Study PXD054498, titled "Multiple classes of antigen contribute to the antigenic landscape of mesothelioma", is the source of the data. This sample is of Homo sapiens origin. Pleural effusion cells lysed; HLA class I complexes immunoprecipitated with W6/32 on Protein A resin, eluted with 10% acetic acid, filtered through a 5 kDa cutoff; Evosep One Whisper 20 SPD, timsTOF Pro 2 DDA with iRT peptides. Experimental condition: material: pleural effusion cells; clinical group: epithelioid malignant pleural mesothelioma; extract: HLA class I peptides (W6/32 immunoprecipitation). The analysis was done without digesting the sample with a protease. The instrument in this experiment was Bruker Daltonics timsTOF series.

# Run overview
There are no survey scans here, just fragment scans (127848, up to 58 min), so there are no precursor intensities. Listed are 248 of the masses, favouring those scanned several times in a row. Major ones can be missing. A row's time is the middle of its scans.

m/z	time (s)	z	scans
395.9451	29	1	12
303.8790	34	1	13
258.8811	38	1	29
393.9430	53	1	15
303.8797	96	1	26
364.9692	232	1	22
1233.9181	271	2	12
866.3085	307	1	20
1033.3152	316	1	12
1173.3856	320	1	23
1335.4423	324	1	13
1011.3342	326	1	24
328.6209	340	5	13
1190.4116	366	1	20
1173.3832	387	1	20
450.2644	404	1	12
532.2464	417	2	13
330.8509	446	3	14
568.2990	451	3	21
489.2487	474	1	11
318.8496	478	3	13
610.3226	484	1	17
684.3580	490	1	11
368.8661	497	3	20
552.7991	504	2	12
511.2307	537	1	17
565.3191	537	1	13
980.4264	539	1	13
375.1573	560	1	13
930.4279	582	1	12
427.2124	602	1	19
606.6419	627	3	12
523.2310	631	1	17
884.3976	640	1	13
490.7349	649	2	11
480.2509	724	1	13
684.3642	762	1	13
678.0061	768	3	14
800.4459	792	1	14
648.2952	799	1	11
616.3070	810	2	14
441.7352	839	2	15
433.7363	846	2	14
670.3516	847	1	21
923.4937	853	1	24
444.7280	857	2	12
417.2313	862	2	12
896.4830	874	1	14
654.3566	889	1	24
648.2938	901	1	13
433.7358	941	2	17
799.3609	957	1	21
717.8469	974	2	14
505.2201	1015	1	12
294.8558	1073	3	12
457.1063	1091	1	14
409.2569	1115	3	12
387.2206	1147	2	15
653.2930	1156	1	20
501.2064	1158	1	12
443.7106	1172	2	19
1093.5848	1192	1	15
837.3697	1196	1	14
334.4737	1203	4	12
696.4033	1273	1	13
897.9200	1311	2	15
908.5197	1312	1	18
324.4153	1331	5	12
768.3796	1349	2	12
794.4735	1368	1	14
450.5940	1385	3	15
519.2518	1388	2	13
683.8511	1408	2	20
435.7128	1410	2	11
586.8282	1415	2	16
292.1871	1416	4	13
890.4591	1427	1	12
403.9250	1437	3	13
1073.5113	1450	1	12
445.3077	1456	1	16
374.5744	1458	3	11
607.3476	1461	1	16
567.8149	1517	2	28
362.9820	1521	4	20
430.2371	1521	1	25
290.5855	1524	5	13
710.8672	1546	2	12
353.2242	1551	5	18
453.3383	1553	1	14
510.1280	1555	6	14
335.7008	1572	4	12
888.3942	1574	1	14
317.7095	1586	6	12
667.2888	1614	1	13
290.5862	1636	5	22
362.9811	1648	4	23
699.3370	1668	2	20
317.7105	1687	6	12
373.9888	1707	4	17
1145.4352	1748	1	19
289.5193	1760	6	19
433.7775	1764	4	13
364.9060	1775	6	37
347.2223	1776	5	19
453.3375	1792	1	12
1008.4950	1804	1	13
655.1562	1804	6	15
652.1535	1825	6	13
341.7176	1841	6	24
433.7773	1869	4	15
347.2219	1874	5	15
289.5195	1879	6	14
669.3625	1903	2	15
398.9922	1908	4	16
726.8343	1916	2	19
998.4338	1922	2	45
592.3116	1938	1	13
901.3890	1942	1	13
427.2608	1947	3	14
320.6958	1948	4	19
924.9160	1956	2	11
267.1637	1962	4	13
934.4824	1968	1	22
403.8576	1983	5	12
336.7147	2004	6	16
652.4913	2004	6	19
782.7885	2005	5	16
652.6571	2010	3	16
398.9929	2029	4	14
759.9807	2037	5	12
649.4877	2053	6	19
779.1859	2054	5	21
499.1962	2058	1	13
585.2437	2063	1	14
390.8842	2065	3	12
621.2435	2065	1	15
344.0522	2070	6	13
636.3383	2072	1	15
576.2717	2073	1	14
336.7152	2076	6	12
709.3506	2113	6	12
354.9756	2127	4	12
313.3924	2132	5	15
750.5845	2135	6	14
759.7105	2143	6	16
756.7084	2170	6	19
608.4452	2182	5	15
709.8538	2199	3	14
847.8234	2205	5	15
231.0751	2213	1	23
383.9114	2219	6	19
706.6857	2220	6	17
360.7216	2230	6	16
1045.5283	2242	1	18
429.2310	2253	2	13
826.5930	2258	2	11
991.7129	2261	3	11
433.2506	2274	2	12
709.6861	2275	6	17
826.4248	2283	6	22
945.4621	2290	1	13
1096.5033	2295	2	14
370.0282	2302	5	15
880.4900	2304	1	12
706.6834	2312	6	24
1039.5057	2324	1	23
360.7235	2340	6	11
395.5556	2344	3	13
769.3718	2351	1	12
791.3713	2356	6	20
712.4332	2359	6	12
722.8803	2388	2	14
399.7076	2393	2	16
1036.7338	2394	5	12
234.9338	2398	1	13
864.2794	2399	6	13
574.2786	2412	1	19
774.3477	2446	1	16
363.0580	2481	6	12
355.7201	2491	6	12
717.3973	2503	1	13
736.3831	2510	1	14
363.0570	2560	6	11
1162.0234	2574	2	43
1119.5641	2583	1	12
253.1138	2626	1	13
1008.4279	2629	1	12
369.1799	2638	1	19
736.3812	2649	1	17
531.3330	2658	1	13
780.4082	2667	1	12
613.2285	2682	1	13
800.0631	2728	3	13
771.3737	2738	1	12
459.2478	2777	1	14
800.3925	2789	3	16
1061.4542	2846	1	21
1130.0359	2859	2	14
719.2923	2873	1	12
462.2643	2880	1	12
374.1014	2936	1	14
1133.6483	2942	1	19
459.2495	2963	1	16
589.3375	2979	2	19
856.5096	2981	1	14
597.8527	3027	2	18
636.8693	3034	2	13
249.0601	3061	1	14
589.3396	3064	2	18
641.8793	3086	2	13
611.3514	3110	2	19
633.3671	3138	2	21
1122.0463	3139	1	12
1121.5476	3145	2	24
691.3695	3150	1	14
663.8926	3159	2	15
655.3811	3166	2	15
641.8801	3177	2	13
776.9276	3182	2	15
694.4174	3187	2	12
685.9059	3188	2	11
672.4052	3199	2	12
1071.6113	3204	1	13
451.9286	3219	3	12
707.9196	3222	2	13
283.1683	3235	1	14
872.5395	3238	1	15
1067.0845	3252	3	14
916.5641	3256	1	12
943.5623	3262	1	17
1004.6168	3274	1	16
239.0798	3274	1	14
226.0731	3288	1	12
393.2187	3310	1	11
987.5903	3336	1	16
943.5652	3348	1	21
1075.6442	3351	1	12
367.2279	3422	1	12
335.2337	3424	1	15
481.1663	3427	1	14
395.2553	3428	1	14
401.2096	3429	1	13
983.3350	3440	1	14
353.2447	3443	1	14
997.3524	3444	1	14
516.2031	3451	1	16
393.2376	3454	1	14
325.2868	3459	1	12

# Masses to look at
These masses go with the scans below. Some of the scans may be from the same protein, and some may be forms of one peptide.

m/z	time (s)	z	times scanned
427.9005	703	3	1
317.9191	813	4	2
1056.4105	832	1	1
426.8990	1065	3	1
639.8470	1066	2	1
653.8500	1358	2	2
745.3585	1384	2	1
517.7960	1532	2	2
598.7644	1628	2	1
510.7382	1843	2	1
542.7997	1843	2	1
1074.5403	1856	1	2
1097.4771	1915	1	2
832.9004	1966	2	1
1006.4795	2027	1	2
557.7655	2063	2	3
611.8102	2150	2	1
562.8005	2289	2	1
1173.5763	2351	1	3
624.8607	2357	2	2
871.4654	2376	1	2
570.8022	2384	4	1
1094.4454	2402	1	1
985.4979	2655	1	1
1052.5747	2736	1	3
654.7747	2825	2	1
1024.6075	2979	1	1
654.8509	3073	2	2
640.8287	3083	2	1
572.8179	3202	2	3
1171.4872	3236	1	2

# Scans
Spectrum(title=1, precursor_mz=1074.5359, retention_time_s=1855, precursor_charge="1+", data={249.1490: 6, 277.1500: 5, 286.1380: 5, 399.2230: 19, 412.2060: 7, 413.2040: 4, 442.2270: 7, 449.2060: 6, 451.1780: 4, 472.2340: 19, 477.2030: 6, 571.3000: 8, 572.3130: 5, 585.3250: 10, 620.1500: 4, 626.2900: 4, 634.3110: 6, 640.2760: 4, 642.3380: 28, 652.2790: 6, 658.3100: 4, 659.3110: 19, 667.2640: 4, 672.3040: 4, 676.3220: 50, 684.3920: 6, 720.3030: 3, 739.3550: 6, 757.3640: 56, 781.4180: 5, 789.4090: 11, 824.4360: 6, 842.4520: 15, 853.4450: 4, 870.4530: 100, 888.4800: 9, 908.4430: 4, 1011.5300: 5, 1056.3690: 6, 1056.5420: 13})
Best hit: GEVIKDDIW
Probability: 0.99
Source protein: Protein SET (SET, Q01105)
Identified fragments:
mz,ion
870.45,b8
757.36,b7
676.32,y5
642.34,b6
659.31,y5-17
399.22,b4
472.23,IKDD internal
842.45,a8
1056.54,precursor-18
789.41,y6
888.48,y7
739.36,b7-18
286.14,b3
658.31,y5-18
853.45,b8-17

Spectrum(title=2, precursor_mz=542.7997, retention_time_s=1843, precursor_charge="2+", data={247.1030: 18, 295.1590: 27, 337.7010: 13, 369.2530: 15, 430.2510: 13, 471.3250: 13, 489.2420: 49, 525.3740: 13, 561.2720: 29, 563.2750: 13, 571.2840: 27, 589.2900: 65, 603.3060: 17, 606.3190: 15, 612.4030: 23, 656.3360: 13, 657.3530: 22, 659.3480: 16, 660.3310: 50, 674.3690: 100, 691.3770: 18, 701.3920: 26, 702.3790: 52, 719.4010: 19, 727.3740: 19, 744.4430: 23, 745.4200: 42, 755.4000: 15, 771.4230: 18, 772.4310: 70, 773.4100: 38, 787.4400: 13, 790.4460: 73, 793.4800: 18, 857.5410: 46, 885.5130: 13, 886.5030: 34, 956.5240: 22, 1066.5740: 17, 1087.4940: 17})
Best hit: QYSKVLALY
Probability: 0.99
Source protein: Transforming growth factor beta-1 proprotein (TGFB1, P01137)
Identified fragments:
mz,ion
790.45,b7
772.43,b7-18
589.29,b5-17
702.38,b6-17
489.24,b4-18
773.41,b7-17
886.50,b8-17
295.16,y2
701.39,b6-18
956.52,y8
719.40,b6
793.48,y7
606.32,b5
885.51,b8-18

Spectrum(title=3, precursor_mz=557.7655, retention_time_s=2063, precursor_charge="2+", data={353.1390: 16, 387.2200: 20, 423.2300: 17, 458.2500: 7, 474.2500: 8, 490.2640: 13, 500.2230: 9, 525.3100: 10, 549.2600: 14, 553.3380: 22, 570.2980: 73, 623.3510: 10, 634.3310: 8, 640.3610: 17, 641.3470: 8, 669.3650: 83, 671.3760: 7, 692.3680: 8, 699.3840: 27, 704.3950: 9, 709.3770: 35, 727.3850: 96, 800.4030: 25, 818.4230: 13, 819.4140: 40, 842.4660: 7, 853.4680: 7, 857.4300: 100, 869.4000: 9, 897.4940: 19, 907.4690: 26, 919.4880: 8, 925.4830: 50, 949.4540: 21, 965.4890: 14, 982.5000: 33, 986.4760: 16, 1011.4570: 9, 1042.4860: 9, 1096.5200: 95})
Best hit: QEGMVFTRF
Probability: 0.99
Source protein: Putative RNA polymerase II subunit B1 CTD phosphatase RPAP2 (RPAP2, Q8IXW5)
Identified fragments:
mz,ion
857.43,y7
669.37,y5
570.30,y4
800.40,y6
949.45,b8
423.23,y3
986.48,y8
549.26,precursor-17^2

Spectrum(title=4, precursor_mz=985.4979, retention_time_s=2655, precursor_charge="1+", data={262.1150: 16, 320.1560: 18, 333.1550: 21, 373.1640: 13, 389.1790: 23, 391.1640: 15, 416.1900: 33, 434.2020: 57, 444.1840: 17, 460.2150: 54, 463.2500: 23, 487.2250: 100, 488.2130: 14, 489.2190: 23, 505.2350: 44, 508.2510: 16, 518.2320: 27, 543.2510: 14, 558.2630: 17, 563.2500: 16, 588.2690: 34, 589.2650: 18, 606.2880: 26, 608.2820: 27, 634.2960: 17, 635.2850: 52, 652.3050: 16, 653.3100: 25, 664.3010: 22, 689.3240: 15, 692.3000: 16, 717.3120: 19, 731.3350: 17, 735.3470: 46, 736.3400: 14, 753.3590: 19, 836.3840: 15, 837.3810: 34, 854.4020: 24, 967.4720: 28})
Best hit: AFNTAFTTL
Probability: 0.99
Source protein: Amphoterin-induced protein 2 (AMIGO2, Q86SJ2)
Identified fragments:
mz,ion
487.23,b5-18
434.20,b4
635.29,b6-17
735.35,b7-18
505.24,b5
837.38,b8-17
416.19,b4-18
854.40,b8
463.25,y4-18
333.16,b3
753.36,b7
320.16,TAF internal
634.30,b6-18
262.12,FN internal
652.31,b6
836.38,b8-18
488.21,b5-17
736.34,b7-18 iso1

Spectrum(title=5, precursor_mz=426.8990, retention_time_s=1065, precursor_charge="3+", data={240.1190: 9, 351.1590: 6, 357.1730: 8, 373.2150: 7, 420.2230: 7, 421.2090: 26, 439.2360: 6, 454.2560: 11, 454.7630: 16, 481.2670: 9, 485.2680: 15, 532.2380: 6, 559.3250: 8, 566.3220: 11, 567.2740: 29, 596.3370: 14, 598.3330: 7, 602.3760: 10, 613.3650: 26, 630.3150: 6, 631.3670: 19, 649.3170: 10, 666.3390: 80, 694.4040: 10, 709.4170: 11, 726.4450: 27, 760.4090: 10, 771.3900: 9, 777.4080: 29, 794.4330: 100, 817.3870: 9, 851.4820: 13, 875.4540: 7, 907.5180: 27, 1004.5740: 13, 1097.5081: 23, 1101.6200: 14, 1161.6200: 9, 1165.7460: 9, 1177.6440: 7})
Best hit: EEILKVEQKY
Probability: 0.90
Source protein: Protein SET (SET, Q01105) (or a close relative)
Identified fragments:
mz,ion
794.43,y6
666.34,y5
567.27,y4
777.41,y6-17
907.52,y7
421.21,y3-17
485.27,KVEQ internal
566.32,y9-18^2
454.26,y7^2
694.40,b6-18
649.32,y5-17
357.17,VEQ internal
420.22,y3-18

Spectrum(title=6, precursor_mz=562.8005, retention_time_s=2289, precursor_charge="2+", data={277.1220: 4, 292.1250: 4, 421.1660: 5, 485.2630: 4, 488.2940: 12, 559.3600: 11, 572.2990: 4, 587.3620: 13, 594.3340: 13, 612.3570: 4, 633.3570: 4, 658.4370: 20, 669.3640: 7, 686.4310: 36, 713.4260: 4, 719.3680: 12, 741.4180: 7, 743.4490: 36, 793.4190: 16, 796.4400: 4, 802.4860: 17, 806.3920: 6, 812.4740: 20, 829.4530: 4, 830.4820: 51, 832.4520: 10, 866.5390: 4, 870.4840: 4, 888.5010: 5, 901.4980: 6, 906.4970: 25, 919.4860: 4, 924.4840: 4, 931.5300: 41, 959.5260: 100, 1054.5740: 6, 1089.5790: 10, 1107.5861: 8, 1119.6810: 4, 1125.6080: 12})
Best hit: AFIRVVGSEF
Probability: 0.99
Source protein: 26S proteasome regulatory subunit 6B (PSMC4, P43686)
Identified fragments:
mz,ion
959.53,b9
830.48,b8
931.53,a9
743.45,b7
686.43,b6
906.50,y8
812.47,b8-18
658.44,a6
802.49,a8
793.42,y7
587.36,b5
488.29,b4
559.36,a5
421.17,y4-18

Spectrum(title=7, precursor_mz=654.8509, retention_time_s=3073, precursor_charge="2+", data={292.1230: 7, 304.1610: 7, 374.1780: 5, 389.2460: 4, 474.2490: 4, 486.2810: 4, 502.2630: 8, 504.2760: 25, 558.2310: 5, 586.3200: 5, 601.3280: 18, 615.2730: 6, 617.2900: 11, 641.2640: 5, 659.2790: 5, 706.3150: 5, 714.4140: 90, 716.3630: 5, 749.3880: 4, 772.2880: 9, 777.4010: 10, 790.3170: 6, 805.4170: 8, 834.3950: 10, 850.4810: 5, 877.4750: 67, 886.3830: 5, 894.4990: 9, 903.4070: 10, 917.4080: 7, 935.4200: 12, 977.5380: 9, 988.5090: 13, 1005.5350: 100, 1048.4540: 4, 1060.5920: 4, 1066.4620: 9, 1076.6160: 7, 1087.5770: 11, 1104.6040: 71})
Best hit: KFIDPIYQVW
Probability: 0.99
Source protein: RNA polymerase I-specific transcription initiation factor RRN3 (RRN3, Q9NYV6)
Identified fragments:
mz,ion
1005.54,b8
714.41,b6
1104.60,b9
877.48,b7
504.28,b4
601.33,b5
988.51,b8-17
1087.58,b9-17
903.41,y7-17
977.54,a8
805.42,y6
502.26,PIYQ internal
292.12,YQ internal
1076.62,a9
304.16,y2
389.25,b3

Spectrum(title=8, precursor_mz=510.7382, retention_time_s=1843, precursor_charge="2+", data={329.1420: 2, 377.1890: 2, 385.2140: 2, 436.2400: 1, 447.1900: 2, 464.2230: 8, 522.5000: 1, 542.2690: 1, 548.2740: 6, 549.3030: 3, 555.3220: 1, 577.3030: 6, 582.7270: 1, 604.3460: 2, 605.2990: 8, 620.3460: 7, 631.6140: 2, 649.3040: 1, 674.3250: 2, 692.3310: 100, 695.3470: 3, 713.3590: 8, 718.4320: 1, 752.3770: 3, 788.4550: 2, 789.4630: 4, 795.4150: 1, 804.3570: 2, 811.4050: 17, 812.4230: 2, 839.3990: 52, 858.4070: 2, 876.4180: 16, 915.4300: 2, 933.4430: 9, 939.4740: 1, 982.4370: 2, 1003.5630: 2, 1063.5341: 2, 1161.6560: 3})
Best hit: SGYRIDFY
Probability: 0.99
Source protein: Protein SET (SET, Q01105) (or a close relative)
Identified fragments:
mz,ion
692.33,b6
839.40,b7
811.41,a7
876.42,y6
933.44,y7
713.36,y5
464.22,b4
577.30,b5
548.27,YRID internal
695.35,y5-18
549.30,a5
858.41,y6-18
447.19,b4-17
674.33,b6-18
915.43,y7-18
329.14,y2
377.19,GYR internal
385.21,RID internal

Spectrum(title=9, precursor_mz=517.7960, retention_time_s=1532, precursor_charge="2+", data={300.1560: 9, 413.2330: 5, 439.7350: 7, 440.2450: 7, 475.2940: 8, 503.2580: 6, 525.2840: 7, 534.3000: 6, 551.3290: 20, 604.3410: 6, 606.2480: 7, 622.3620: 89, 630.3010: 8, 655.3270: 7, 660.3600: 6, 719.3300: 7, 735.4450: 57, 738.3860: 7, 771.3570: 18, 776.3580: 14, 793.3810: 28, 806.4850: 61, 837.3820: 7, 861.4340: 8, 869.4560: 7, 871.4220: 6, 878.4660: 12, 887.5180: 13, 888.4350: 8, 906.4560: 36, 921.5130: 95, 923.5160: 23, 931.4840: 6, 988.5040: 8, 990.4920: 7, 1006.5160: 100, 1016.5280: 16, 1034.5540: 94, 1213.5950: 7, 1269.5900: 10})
Best hit: IDAIATKRF
Probability: 0.99
Source protein: 26S proteasome regulatory subunit 6B (PSMC4, P43686)
Identified fragments:
mz,ion
921.51,y8
622.36,y5
806.49,y7
735.45,y6
551.33,y4
300.16,b3
604.34,y5-18
534.30,y4-17
413.23,b4

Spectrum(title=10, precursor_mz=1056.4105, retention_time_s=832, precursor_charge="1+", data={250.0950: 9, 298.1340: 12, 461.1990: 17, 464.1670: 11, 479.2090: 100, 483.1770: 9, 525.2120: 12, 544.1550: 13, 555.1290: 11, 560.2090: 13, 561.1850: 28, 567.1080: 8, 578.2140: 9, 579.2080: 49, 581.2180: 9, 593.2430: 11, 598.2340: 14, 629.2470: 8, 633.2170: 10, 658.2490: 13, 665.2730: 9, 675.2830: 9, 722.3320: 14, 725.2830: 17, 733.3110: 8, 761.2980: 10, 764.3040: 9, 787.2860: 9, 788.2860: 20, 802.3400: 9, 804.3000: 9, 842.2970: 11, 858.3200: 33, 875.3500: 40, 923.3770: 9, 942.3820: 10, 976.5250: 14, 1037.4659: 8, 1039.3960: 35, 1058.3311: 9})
Best hit: NYGENPEAY
Probability: 0.99
Source protein: Tyrosine-protein phosphatase non-receptor type 23 (PTPN23, Q9H3S7)
Identified fragments:
mz,ion
479.21,y4
875.35,b8
1039.40,precursor-17
858.32,b8-17
561.19,b5-17
461.20,y4-18
658.25,b6-17
560.21,b5-18
298.13,PEA internal
464.17,b4
593.24,y5
942.38,y8
761.30,y7-18
675.28,b6
578.21,b5
787.29,b7-17
804.30,b7

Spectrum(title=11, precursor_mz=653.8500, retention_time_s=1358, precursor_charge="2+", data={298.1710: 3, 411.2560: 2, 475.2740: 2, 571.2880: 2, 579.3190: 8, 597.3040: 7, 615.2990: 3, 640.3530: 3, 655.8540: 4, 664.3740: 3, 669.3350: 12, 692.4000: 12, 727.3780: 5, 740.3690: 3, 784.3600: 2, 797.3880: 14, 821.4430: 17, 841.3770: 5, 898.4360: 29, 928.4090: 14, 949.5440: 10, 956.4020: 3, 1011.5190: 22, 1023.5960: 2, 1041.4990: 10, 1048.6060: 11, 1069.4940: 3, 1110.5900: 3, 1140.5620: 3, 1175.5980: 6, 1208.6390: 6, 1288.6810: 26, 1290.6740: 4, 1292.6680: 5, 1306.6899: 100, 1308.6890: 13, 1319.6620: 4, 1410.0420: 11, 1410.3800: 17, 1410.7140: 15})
Best hit: EEVKELYQRL
Probability: 0.99
Source protein: Ubiquitin carboxyl-terminal hydrolase 48 (USP48, Q86UV5)
Identified fragments:
mz,ion
1306.69,precursor
821.44,y6
692.40,y5
1048.61,y8
949.54,y7
579.32,y4
1175.60,b9
615.30,b5
475.27,y7^2

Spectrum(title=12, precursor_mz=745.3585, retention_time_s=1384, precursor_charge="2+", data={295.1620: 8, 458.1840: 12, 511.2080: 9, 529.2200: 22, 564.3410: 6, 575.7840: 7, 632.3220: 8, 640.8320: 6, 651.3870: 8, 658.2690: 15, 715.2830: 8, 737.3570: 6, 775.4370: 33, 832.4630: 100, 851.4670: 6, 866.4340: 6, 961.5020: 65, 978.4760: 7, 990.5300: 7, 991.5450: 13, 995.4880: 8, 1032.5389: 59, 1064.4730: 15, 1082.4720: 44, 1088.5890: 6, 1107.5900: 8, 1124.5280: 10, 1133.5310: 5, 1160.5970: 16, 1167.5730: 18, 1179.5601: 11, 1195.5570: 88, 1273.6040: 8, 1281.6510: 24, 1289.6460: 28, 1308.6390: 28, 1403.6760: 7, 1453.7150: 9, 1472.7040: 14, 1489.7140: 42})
Best hit: AEEQAEGPNRLLY
Probability: 0.99
Source protein: Lysophospholipid acyltransferase LPCAT4 (LPCAT4, Q643R3)
Identified fragments:
mz,ion
832.46,y7
1195.56,b11
961.50,y8
1032.54,y9
1082.47,b10
1489.71,precursor
775.44,y6
1289.65,y11
1308.64,b12
529.22,b5
1167.57,a11
1160.60,y10
1064.47,b10-18
658.27,b6
458.18,b4
511.21,b5-18
715.28,b7
295.16,y2
564.34,y4

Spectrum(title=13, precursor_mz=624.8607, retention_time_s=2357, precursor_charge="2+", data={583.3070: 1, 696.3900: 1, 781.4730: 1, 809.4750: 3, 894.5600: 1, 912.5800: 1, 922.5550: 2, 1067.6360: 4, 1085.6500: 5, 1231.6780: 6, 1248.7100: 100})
Best hit: RWRTILLQY
Probability: 0.60
Close rivals: something unlisted, probability 0.40
Source protein: Nucleobindin-2 (NUCB2, P80303), if the peptide is right
Identified fragments:
mz,ion
1248.71,precursor
1067.64,b8
809.48,b6-17
922.56,b7-17
696.39,b5-17
583.31,b4-17

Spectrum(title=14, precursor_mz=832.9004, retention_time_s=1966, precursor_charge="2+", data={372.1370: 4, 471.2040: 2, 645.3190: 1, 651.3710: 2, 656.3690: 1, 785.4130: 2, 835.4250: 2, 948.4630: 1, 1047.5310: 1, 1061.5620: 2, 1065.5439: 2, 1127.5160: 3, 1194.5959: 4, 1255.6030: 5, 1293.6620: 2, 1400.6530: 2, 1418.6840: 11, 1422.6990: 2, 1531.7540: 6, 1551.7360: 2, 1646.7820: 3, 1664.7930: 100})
Best hit: unassigned

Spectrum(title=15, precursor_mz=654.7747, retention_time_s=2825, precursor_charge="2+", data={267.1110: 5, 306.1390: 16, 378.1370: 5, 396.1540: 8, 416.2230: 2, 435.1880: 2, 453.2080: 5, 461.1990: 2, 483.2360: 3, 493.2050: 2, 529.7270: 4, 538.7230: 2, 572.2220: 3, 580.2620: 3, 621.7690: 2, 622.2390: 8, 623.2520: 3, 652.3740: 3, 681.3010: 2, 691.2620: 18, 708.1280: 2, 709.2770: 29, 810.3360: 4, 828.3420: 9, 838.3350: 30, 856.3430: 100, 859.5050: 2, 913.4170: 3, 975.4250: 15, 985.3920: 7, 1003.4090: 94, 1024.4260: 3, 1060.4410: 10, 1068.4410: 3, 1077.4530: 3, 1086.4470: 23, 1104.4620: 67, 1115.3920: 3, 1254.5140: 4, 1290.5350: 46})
Best hit: HEEPESFFTW
Probability: 0.99
Source protein: Protein SET (SET, Q01105) (or a close relative)
Identified fragments:
mz,ion
856.34,b7
1003.41,b8
1104.46,b9
838.34,b7-18
709.28,b6
1086.45,b9-18
691.26,b6-18
306.14,y2
975.43,a8
828.34,a7
396.15,b3
622.24,b5
985.39,b8-18
453.21,y3
267.11,b2
378.14,b3-18
1024.43,y8-18
623.25,b5 iso1
913.42,y7
461.20,PESF internal
493.21,b4
435.19,y3-18

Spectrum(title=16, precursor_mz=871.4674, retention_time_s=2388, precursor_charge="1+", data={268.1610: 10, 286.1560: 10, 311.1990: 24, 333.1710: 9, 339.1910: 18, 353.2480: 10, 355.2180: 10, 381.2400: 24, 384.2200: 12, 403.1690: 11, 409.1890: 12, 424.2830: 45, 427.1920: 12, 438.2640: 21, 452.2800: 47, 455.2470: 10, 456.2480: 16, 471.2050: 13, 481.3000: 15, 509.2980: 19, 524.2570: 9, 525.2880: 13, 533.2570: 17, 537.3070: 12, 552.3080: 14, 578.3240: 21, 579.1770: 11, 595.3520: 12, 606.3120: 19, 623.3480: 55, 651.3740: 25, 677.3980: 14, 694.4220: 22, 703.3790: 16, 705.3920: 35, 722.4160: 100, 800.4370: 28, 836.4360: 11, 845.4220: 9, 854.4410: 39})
Best hit: APGLIGNVM
Probability: 0.99
Source protein: Stromal membrane-associated protein 1 (SMAP1, Q8IYB5)
Identified fragments:
mz,ion
722.42,b8
623.35,b7
452.28,b5
424.28,a5
854.44,precursor-17
705.39,b8-17
800.44,y8
381.24,PGLI internal
311.20,a4
694.42,a8
438.26,PGLIG internal
509.30,b6
606.31,b7-17
339.19,b4
533.26,y5
703.38,y7
552.31,PGLIGN internal
384.22,IGNV internal
595.35,a7
403.17,y4-17
268.16,PGL internal

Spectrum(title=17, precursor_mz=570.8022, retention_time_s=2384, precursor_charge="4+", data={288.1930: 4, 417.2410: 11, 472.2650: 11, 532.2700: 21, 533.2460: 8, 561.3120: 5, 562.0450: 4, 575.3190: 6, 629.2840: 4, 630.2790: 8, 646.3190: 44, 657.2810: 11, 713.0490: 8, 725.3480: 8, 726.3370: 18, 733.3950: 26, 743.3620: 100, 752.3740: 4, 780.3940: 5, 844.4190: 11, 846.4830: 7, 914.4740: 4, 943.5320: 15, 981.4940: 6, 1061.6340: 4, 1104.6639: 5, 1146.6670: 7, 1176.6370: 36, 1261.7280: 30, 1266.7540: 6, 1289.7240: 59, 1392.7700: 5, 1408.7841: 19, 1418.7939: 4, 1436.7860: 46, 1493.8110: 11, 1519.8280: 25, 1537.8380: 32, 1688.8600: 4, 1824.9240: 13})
Best hit: [Acetyl]-TAIKHALQRDIFTPNDERL
Probability: 0.99
Source protein: Exocyst complex component 1 (EXOC1, Q9NV70)
Identified fragments:
mz,ion
743.36,y6
1289.72,b11
1436.79,b12
646.32,y5
1176.64,b10
1537.84,b13
1261.73,a11
1519.83,b13-18
532.27,y4
1408.78,a12
726.34,y6-17
1824.92,y15
417.24,y3
844.42,y7
713.05,y18^3
725.35,y6-18
575.32,b5-18
629.28,y5-17
752.37,y12^2
1418.79,b12-18

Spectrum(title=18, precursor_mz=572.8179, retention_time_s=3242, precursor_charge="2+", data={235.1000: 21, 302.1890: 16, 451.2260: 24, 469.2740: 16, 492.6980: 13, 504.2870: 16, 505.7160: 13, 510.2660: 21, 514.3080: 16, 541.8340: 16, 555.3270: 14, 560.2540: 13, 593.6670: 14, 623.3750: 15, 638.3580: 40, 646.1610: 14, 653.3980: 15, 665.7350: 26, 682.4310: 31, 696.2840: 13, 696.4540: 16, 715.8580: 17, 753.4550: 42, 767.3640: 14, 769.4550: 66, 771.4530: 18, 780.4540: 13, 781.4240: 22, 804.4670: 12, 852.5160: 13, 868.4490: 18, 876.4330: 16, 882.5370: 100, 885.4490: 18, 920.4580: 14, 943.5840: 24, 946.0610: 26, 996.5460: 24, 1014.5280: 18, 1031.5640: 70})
Best hit: DFISKFFKL
Probability: 0.99
Source protein: Exocyst complex component 1 (EXOC1, Q9NV70)
Identified fragments:
mz,ion
882.54,y7
769.46,y6
682.43,y5
996.55,b8-17
235.10,a2
510.27,SKFF internal
868.45,b7-17
885.45,b7

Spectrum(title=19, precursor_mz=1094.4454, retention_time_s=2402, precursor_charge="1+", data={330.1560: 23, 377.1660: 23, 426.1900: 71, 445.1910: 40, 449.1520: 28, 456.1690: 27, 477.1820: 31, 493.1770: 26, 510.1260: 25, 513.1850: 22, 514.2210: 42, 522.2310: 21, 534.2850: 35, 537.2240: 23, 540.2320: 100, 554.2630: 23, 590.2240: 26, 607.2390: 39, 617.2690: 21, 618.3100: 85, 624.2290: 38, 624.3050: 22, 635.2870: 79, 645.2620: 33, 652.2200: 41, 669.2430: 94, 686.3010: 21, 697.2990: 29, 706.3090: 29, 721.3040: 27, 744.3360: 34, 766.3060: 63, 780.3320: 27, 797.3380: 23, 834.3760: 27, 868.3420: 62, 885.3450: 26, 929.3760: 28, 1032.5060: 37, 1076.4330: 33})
Best hit: YFDENPYF
Probability: 0.99
Source protein: Protein SET (SET, Q01105) (or a close relative)
Identified fragments:
mz,ion
540.23,y4
669.24,b5
426.19,y3
766.31,b6
652.22,b5-17
1076.43,precursor-18
929.38,b7
456.17,DENP internal
522.23,y4-18

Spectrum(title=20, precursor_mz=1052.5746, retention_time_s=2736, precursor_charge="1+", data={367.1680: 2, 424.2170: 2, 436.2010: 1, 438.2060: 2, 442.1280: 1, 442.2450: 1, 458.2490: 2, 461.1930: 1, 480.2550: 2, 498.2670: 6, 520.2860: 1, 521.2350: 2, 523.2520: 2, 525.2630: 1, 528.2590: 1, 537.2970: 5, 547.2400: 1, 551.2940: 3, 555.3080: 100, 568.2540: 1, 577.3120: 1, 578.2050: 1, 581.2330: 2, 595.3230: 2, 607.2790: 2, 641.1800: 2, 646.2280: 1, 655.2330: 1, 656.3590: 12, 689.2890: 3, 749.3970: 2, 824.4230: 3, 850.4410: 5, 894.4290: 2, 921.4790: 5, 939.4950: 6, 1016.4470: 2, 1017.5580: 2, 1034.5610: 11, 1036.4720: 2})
Best hit: IPWTPPGTAL
Probability: 0.99
Source protein: Transmembrane protein 179B (TMEM179B, Q7Z7N9)
Identified fragments:
mz,ion
555.31,y6
656.36,y7
1034.56,precursor-18
939.50,y9
498.27,b4
537.30,y6-18
921.48,b9
850.44,b8
824.42,y8-18
749.40,b7
424.22,PPGTA internal
595.32,b5
577.31,b5-18

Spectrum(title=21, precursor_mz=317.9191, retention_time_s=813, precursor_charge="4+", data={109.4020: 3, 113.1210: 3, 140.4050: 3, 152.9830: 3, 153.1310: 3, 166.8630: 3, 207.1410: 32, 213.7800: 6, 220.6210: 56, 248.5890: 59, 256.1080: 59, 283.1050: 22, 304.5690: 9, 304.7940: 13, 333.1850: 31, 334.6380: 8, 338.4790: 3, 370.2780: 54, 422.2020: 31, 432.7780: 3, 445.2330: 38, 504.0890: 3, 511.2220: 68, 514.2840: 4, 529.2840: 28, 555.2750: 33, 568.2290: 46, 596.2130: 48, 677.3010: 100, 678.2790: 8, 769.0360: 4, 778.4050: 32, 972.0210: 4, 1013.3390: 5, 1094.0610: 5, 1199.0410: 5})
Best hit: no reliable match

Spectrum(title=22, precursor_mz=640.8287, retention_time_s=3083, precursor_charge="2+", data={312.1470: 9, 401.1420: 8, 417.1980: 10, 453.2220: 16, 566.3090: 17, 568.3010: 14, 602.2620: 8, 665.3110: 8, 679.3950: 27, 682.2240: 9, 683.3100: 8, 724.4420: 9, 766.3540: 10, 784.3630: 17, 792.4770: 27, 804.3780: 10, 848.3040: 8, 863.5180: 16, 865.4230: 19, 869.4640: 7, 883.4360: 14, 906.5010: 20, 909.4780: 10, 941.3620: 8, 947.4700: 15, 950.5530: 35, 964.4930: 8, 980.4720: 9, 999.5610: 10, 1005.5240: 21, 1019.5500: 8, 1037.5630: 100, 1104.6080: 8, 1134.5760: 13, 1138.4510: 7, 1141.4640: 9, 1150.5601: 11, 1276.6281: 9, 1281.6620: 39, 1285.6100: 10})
Best hit: NESSALLIRMF
Probability: 0.99
Source protein: PX domain-containing protein kinase-like protein (PXK, Q7Z7A4)
Identified fragments:
mz,ion
1037.56,y9
950.55,y8
792.48,y6
679.40,y5
566.31,y4
453.22,y3
863.52,y7
1019.55,y9-18
602.26,b6
401.14,b4-17

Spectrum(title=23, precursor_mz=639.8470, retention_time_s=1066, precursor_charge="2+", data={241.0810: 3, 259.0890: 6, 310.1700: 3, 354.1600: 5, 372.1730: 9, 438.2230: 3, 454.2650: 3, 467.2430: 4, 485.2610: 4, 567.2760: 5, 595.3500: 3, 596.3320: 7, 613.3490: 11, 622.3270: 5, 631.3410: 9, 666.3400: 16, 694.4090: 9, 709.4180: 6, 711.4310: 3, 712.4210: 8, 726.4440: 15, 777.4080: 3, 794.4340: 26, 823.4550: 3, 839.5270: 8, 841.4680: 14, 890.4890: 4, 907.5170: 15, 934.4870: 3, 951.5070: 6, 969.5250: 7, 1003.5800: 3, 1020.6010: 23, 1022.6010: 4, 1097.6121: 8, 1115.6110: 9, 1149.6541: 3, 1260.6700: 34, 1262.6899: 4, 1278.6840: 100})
Same neutral mass as scan 5, in a different charge state and at about the same time. Recurring here: scan 5's y4, y5, y6, y7 and y7^2.
Best hit: EEILKVEQKY
Probability: 0.99
Source protein: Protein SET (SET, Q01105) (or a close relative)
Identified fragments:
mz,ion
1278.68,precursor
794.43,y6
1020.60,y8
666.34,y5
907.52,y7
841.47,b7
613.35,b5
631.34,precursor-17^2
372.17,b3
694.41,b6-18
1097.61,b9
712.42,b6
969.53,b8
596.33,b5-17
951.51,b8-18
259.09,b2
567.28,y4
354.16,b3-18
890.49,y7-17
485.26,b4
467.24,b4-18
777.41,y6-17
823.46,b7-18
438.22,y3
1149.65,y9
241.08,b2-18
1003.58,y8-17
454.27,y7^2
595.35,b5-18
310.17,y2

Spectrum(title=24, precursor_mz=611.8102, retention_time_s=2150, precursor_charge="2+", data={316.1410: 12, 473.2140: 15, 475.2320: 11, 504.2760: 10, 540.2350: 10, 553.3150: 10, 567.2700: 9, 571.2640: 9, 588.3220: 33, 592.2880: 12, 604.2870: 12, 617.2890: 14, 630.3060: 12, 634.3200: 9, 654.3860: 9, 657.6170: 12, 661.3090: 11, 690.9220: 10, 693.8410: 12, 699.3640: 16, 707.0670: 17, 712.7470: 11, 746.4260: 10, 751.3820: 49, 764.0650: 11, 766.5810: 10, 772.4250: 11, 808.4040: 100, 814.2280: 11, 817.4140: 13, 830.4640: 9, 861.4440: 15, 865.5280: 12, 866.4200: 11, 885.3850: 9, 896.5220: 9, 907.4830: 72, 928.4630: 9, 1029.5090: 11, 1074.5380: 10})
Best hit: SEVVGYLGGRW
Probability: 0.99
Source protein: MPN domain-containing protein (MPND, Q8N594)
Identified fragments:
mz,ion
808.40,y7
907.48,y8
751.38,y6
588.32,y5
617.29,b6-18
316.14,b3
475.23,y4

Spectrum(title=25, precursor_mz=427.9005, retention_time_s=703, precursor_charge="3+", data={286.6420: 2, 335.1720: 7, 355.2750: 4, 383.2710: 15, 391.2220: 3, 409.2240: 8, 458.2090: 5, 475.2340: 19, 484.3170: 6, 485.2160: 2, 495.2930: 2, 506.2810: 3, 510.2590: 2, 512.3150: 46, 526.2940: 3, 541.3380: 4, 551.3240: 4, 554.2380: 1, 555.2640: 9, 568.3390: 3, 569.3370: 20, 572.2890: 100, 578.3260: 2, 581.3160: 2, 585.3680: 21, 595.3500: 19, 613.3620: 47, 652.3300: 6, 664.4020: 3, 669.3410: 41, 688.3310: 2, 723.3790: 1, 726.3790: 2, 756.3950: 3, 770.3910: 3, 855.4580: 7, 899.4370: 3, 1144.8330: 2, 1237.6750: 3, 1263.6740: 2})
Best hit: RIIETPPHRY
Probability: 0.99
Source protein: Calsyntenin-3 (CLSTN3, Q9BQT9)
Identified fragments:
mz,ion
572.29,y4
613.36,b5
512.32,b4
669.34,y5
585.37,a5
595.35,b5-18
475.23,y3
383.27,b3
555.26,y4-17
335.17,y5^2
484.32,a4
652.33,y5-17
458.21,y3-17
355.28,a3
899.44,y7
770.39,y6
391.22,PHR internal
495.29,b4-17
286.64,y4^2

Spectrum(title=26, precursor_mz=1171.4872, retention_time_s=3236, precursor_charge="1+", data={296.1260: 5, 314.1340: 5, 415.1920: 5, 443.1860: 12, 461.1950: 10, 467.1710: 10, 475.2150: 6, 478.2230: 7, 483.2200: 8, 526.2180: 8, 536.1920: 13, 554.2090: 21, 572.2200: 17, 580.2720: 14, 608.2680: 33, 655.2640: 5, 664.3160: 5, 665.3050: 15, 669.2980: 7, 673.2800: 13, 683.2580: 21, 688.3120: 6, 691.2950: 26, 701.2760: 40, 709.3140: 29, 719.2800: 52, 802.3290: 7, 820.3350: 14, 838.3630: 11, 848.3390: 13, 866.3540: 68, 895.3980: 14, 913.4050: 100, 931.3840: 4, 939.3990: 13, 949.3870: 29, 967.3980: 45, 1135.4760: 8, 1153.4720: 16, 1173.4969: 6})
Against scan 15, the neutral mass is about 137.05 Da lighter. Recurring here: scan 15's y7. Moved by the same mass: scan 15's b6 to 572.22 (b5 here), b7 to 719.28 (b6 here), b8 to 866.35 (b7 here), b9 to 967.40 (b8 here).
Best hit: EEPESFFTW
Probability: 0.99
Source protein: Protein SET (SET, Q01105) (or a close relative)
Identified fragments:
mz,ion
913.41,y7
866.35,b7
719.28,b6
967.40,b8
701.28,b6-18
608.27,PESFF internal
709.31,PESFFT internal
949.39,b8-18
691.30,a6
554.21,b5-18
572.22,b5
1153.47,precursor-18
895.40,y7-18
848.34,b7-18
939.40,a8
838.36,a7
467.17,b4-18
461.20,PESF internal
483.22,SFFT internal
669.30,y5-18
314.13,PES internal
296.13,PES-18 internal

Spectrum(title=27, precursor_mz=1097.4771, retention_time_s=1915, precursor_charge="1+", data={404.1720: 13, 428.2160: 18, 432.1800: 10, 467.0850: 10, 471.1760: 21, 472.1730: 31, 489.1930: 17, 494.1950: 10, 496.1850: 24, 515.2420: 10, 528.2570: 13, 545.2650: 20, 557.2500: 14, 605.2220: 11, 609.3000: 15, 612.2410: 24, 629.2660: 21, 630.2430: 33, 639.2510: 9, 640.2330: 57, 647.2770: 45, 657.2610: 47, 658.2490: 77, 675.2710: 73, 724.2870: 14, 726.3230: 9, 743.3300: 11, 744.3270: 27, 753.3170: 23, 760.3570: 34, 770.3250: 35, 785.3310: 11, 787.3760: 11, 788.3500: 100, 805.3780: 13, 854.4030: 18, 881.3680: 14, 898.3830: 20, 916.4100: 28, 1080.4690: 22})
Best hit: NESGTWIQY
Probability: 0.99
Source protein: Zinc finger CCCH-type antiviral protein 1 (ZC3HAV1, Q7Z2W4)
Identified fragments:
mz,ion
788.35,b7
658.25,b6-17
675.27,b6
657.26,b6-18
647.28,a6
760.36,a7
472.17,b5-17
916.41,b8
1080.47,precursor-17
471.18,b5-18
854.40,y7
489.19,b5
609.30,y4
432.18,SGTW internal

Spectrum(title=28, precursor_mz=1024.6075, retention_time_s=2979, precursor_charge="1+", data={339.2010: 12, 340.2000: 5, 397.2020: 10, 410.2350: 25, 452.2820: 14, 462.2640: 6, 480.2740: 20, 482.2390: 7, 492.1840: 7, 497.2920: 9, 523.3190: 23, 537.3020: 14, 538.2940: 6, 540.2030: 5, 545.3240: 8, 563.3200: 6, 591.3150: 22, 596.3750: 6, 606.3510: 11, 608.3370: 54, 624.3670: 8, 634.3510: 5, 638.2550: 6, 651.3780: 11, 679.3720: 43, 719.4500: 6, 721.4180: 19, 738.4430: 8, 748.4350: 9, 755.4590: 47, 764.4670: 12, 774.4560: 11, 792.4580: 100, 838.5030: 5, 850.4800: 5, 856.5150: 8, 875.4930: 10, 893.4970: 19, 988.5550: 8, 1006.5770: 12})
Best hit: APTPIQALTL
Probability: 0.90
Source protein: ATP-dependent RNA helicase DDX24 (DDX24, Q9GZR7)
Identified fragments:
mz,ion
792.46,b8
608.34,b6
755.46,y7
679.37,b7
410.24,PIQA internal
523.32,PIQAL internal
591.32,b6-17
480.27,b5
893.50,b9
537.30,PTPIQ internal
452.28,a5
1006.58,precursor-18
764.47,a8
339.20,PIQ internal
651.38,a7
774.46,b8-18
875.49,b9-18
738.44,y7-17
624.37,PIQALT internal
856.52,y8
545.32,y5
462.26,b5-18
838.50,y8-18
340.20,PIQ internal iso1

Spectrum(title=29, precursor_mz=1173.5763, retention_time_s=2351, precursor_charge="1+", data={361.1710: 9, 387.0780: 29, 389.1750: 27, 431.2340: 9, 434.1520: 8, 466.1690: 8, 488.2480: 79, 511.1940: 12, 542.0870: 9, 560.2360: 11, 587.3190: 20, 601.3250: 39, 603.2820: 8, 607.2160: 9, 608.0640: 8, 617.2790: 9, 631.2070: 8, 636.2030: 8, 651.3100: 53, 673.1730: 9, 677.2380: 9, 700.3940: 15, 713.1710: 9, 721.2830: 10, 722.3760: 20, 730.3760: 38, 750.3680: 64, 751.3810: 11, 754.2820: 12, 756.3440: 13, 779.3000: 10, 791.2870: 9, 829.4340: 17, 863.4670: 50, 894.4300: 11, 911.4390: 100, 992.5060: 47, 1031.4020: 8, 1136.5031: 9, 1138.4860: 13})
Best hit: VYPQYVIEY
Probability: 0.99
Source protein: Zinc finger CCCH-type antiviral protein 1 (ZC3HAV1, Q7Z2W4)
Identified fragments:
mz,ion
911.44,y7
488.25,b4
750.37,b6
651.31,b5
863.47,b7
992.51,b8
601.33,PQYVI internal
730.38,PQYVIE internal
389.18,YPQ internal
722.38,a6
751.38,b6 iso1
894.43,y7-17

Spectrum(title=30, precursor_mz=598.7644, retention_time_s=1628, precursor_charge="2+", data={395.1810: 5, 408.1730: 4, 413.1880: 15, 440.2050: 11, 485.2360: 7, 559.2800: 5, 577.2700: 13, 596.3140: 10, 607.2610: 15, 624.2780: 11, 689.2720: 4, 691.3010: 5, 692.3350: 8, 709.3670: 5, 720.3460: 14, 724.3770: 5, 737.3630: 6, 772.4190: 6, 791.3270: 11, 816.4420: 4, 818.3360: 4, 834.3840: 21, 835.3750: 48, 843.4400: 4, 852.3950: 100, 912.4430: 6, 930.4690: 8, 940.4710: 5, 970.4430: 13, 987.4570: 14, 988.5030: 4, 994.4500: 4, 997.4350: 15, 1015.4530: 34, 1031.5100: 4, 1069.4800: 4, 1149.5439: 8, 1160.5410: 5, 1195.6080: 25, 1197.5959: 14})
Best hit: QFHPNLDYY
Probability: 0.99
Source protein: TBC1 domain family member 5 (TBC1D5, Q92609)
Identified fragments:
mz,ion
852.40,b7
835.38,b7-17
1015.45,b8
834.38,b7-18
413.19,b3
607.26,b5-17
997.44,b8-18
720.35,b6-17
987.46,a8
440.21,PNLD internal
624.28,b5
737.36,b6
709.37,a6
395.18,b3-18

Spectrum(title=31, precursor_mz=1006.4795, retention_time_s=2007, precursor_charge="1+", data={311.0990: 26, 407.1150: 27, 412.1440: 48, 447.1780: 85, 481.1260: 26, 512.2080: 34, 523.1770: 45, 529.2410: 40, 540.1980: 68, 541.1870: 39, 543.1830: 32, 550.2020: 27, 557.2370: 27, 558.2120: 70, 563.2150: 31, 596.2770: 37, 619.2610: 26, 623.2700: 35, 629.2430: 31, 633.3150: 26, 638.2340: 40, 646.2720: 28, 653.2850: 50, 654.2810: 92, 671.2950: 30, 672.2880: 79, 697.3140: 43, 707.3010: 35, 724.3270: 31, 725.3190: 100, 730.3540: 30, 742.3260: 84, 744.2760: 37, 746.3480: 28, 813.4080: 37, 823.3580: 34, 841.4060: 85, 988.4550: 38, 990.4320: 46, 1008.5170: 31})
Best hit: EENGQIAVF
Probability: 0.90
Source protein: 6-phosphofructo-2-kinase/fructose-2,6-bisphosphatase 2 (PFKFB2, O60825)
Identified fragments:
mz,ion
725.32,b7-17
654.28,b6-17
841.41,b8
742.33,b7
558.21,b5
540.20,b5-18
653.29,b6-18
412.14,b4-18
541.19,b5-17
988.46,precursor-18
813.41,a8
724.33,b7-18
671.30,b6

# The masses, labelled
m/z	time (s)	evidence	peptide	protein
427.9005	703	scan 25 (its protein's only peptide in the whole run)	RIIETPPHRY	CLSTN3 (rests on one peptide)
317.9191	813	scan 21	unassigned	-
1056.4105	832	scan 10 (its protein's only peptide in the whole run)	NYGENPEAY	PTPN23 (rests on one peptide)
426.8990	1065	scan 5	EEILKVEQKY	SET (or a close relative)
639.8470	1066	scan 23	EEILKVEQKY	SET (or a close relative)
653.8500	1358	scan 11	EEVKELYQRL	USP48
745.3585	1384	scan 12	AEEQAEGPNRLLY	LPCAT4
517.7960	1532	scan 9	IDAIATKRF	PSMC4
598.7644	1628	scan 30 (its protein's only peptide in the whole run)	QFHPNLDYY	TBC1D5 (rests on one peptide)
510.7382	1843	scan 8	SGYRIDFY	SET (or a close relative)
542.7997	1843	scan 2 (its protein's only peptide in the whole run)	QYSKVLALY	TGFB1 (rests on one peptide)
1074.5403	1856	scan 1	GEVIKDDIW	SET
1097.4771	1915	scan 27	NESGTWIQY	ZC3HAV1
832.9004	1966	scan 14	unassigned	-
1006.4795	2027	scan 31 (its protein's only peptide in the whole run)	EENGQIAVF	PFKFB2 (rests on one peptide)
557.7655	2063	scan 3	QEGMVFTRF	RPAP2
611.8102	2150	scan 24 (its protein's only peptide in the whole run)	SEVVGYLGGRW	MPND (rests on one peptide)
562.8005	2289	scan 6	AFIRVVGSEF	PSMC4
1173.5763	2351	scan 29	VYPQYVIEY	ZC3HAV1
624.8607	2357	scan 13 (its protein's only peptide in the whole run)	RWRTILLQY (uncertain)	NUCB2, if the peptide is right (rests on one peptide)
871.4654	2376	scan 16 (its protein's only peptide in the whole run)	APGLIGNVM	SMAP1 (rests on one peptide)
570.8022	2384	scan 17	[Acetyl]-TAIKHALQRDIFTPNDERL	EXOC1
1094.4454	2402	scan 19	YFDENPYF	SET (or a close relative)
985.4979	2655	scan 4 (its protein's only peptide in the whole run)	AFNTAFTTL	AMIGO2 (rests on one peptide)
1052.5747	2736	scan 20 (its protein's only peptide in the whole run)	IPWTPPGTAL	TMEM179B (rests on one peptide)
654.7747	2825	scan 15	HEEPESFFTW	SET (or a close relative)
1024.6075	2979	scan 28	APTPIQALTL	DDX24
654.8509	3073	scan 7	KFIDPIYQVW	RRN3
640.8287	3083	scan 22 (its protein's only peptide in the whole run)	NESSALLIRMF	PXK (rests on one peptide)
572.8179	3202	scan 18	DFISKFFKL	EXOC1
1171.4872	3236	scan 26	EEPESFFTW	SET (or a close relative)

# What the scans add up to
- Scans 1, 5, 8, 15, 19, 23 and 26: 6 peptides of Protein SET (SET, Q01105). These scans cover residues 64-73, 133-147, 196-205 and 218-226 of its 290 residues. 5 of the peptides could also come from a close relative.
- Scans 6 and 9: 2 peptides of 26S proteasome regulatory subunit 6B (PSMC4, P43686). These scans cover residues 226-235 and 267-275 of its 418 residues.
- Scans 17 and 18: 2 peptides of Exocyst complex component 1 (EXOC1, Q9NV70). These scans cover residues 2-20 and 531-539 of its 894 residues.
- Scans 27 and 29: 2 peptides of Zinc finger CCCH-type antiviral protein 1 (ZC3HAV1, Q7Z2W4). These scans cover residues 613-621 and 885-893 of its 902 residues.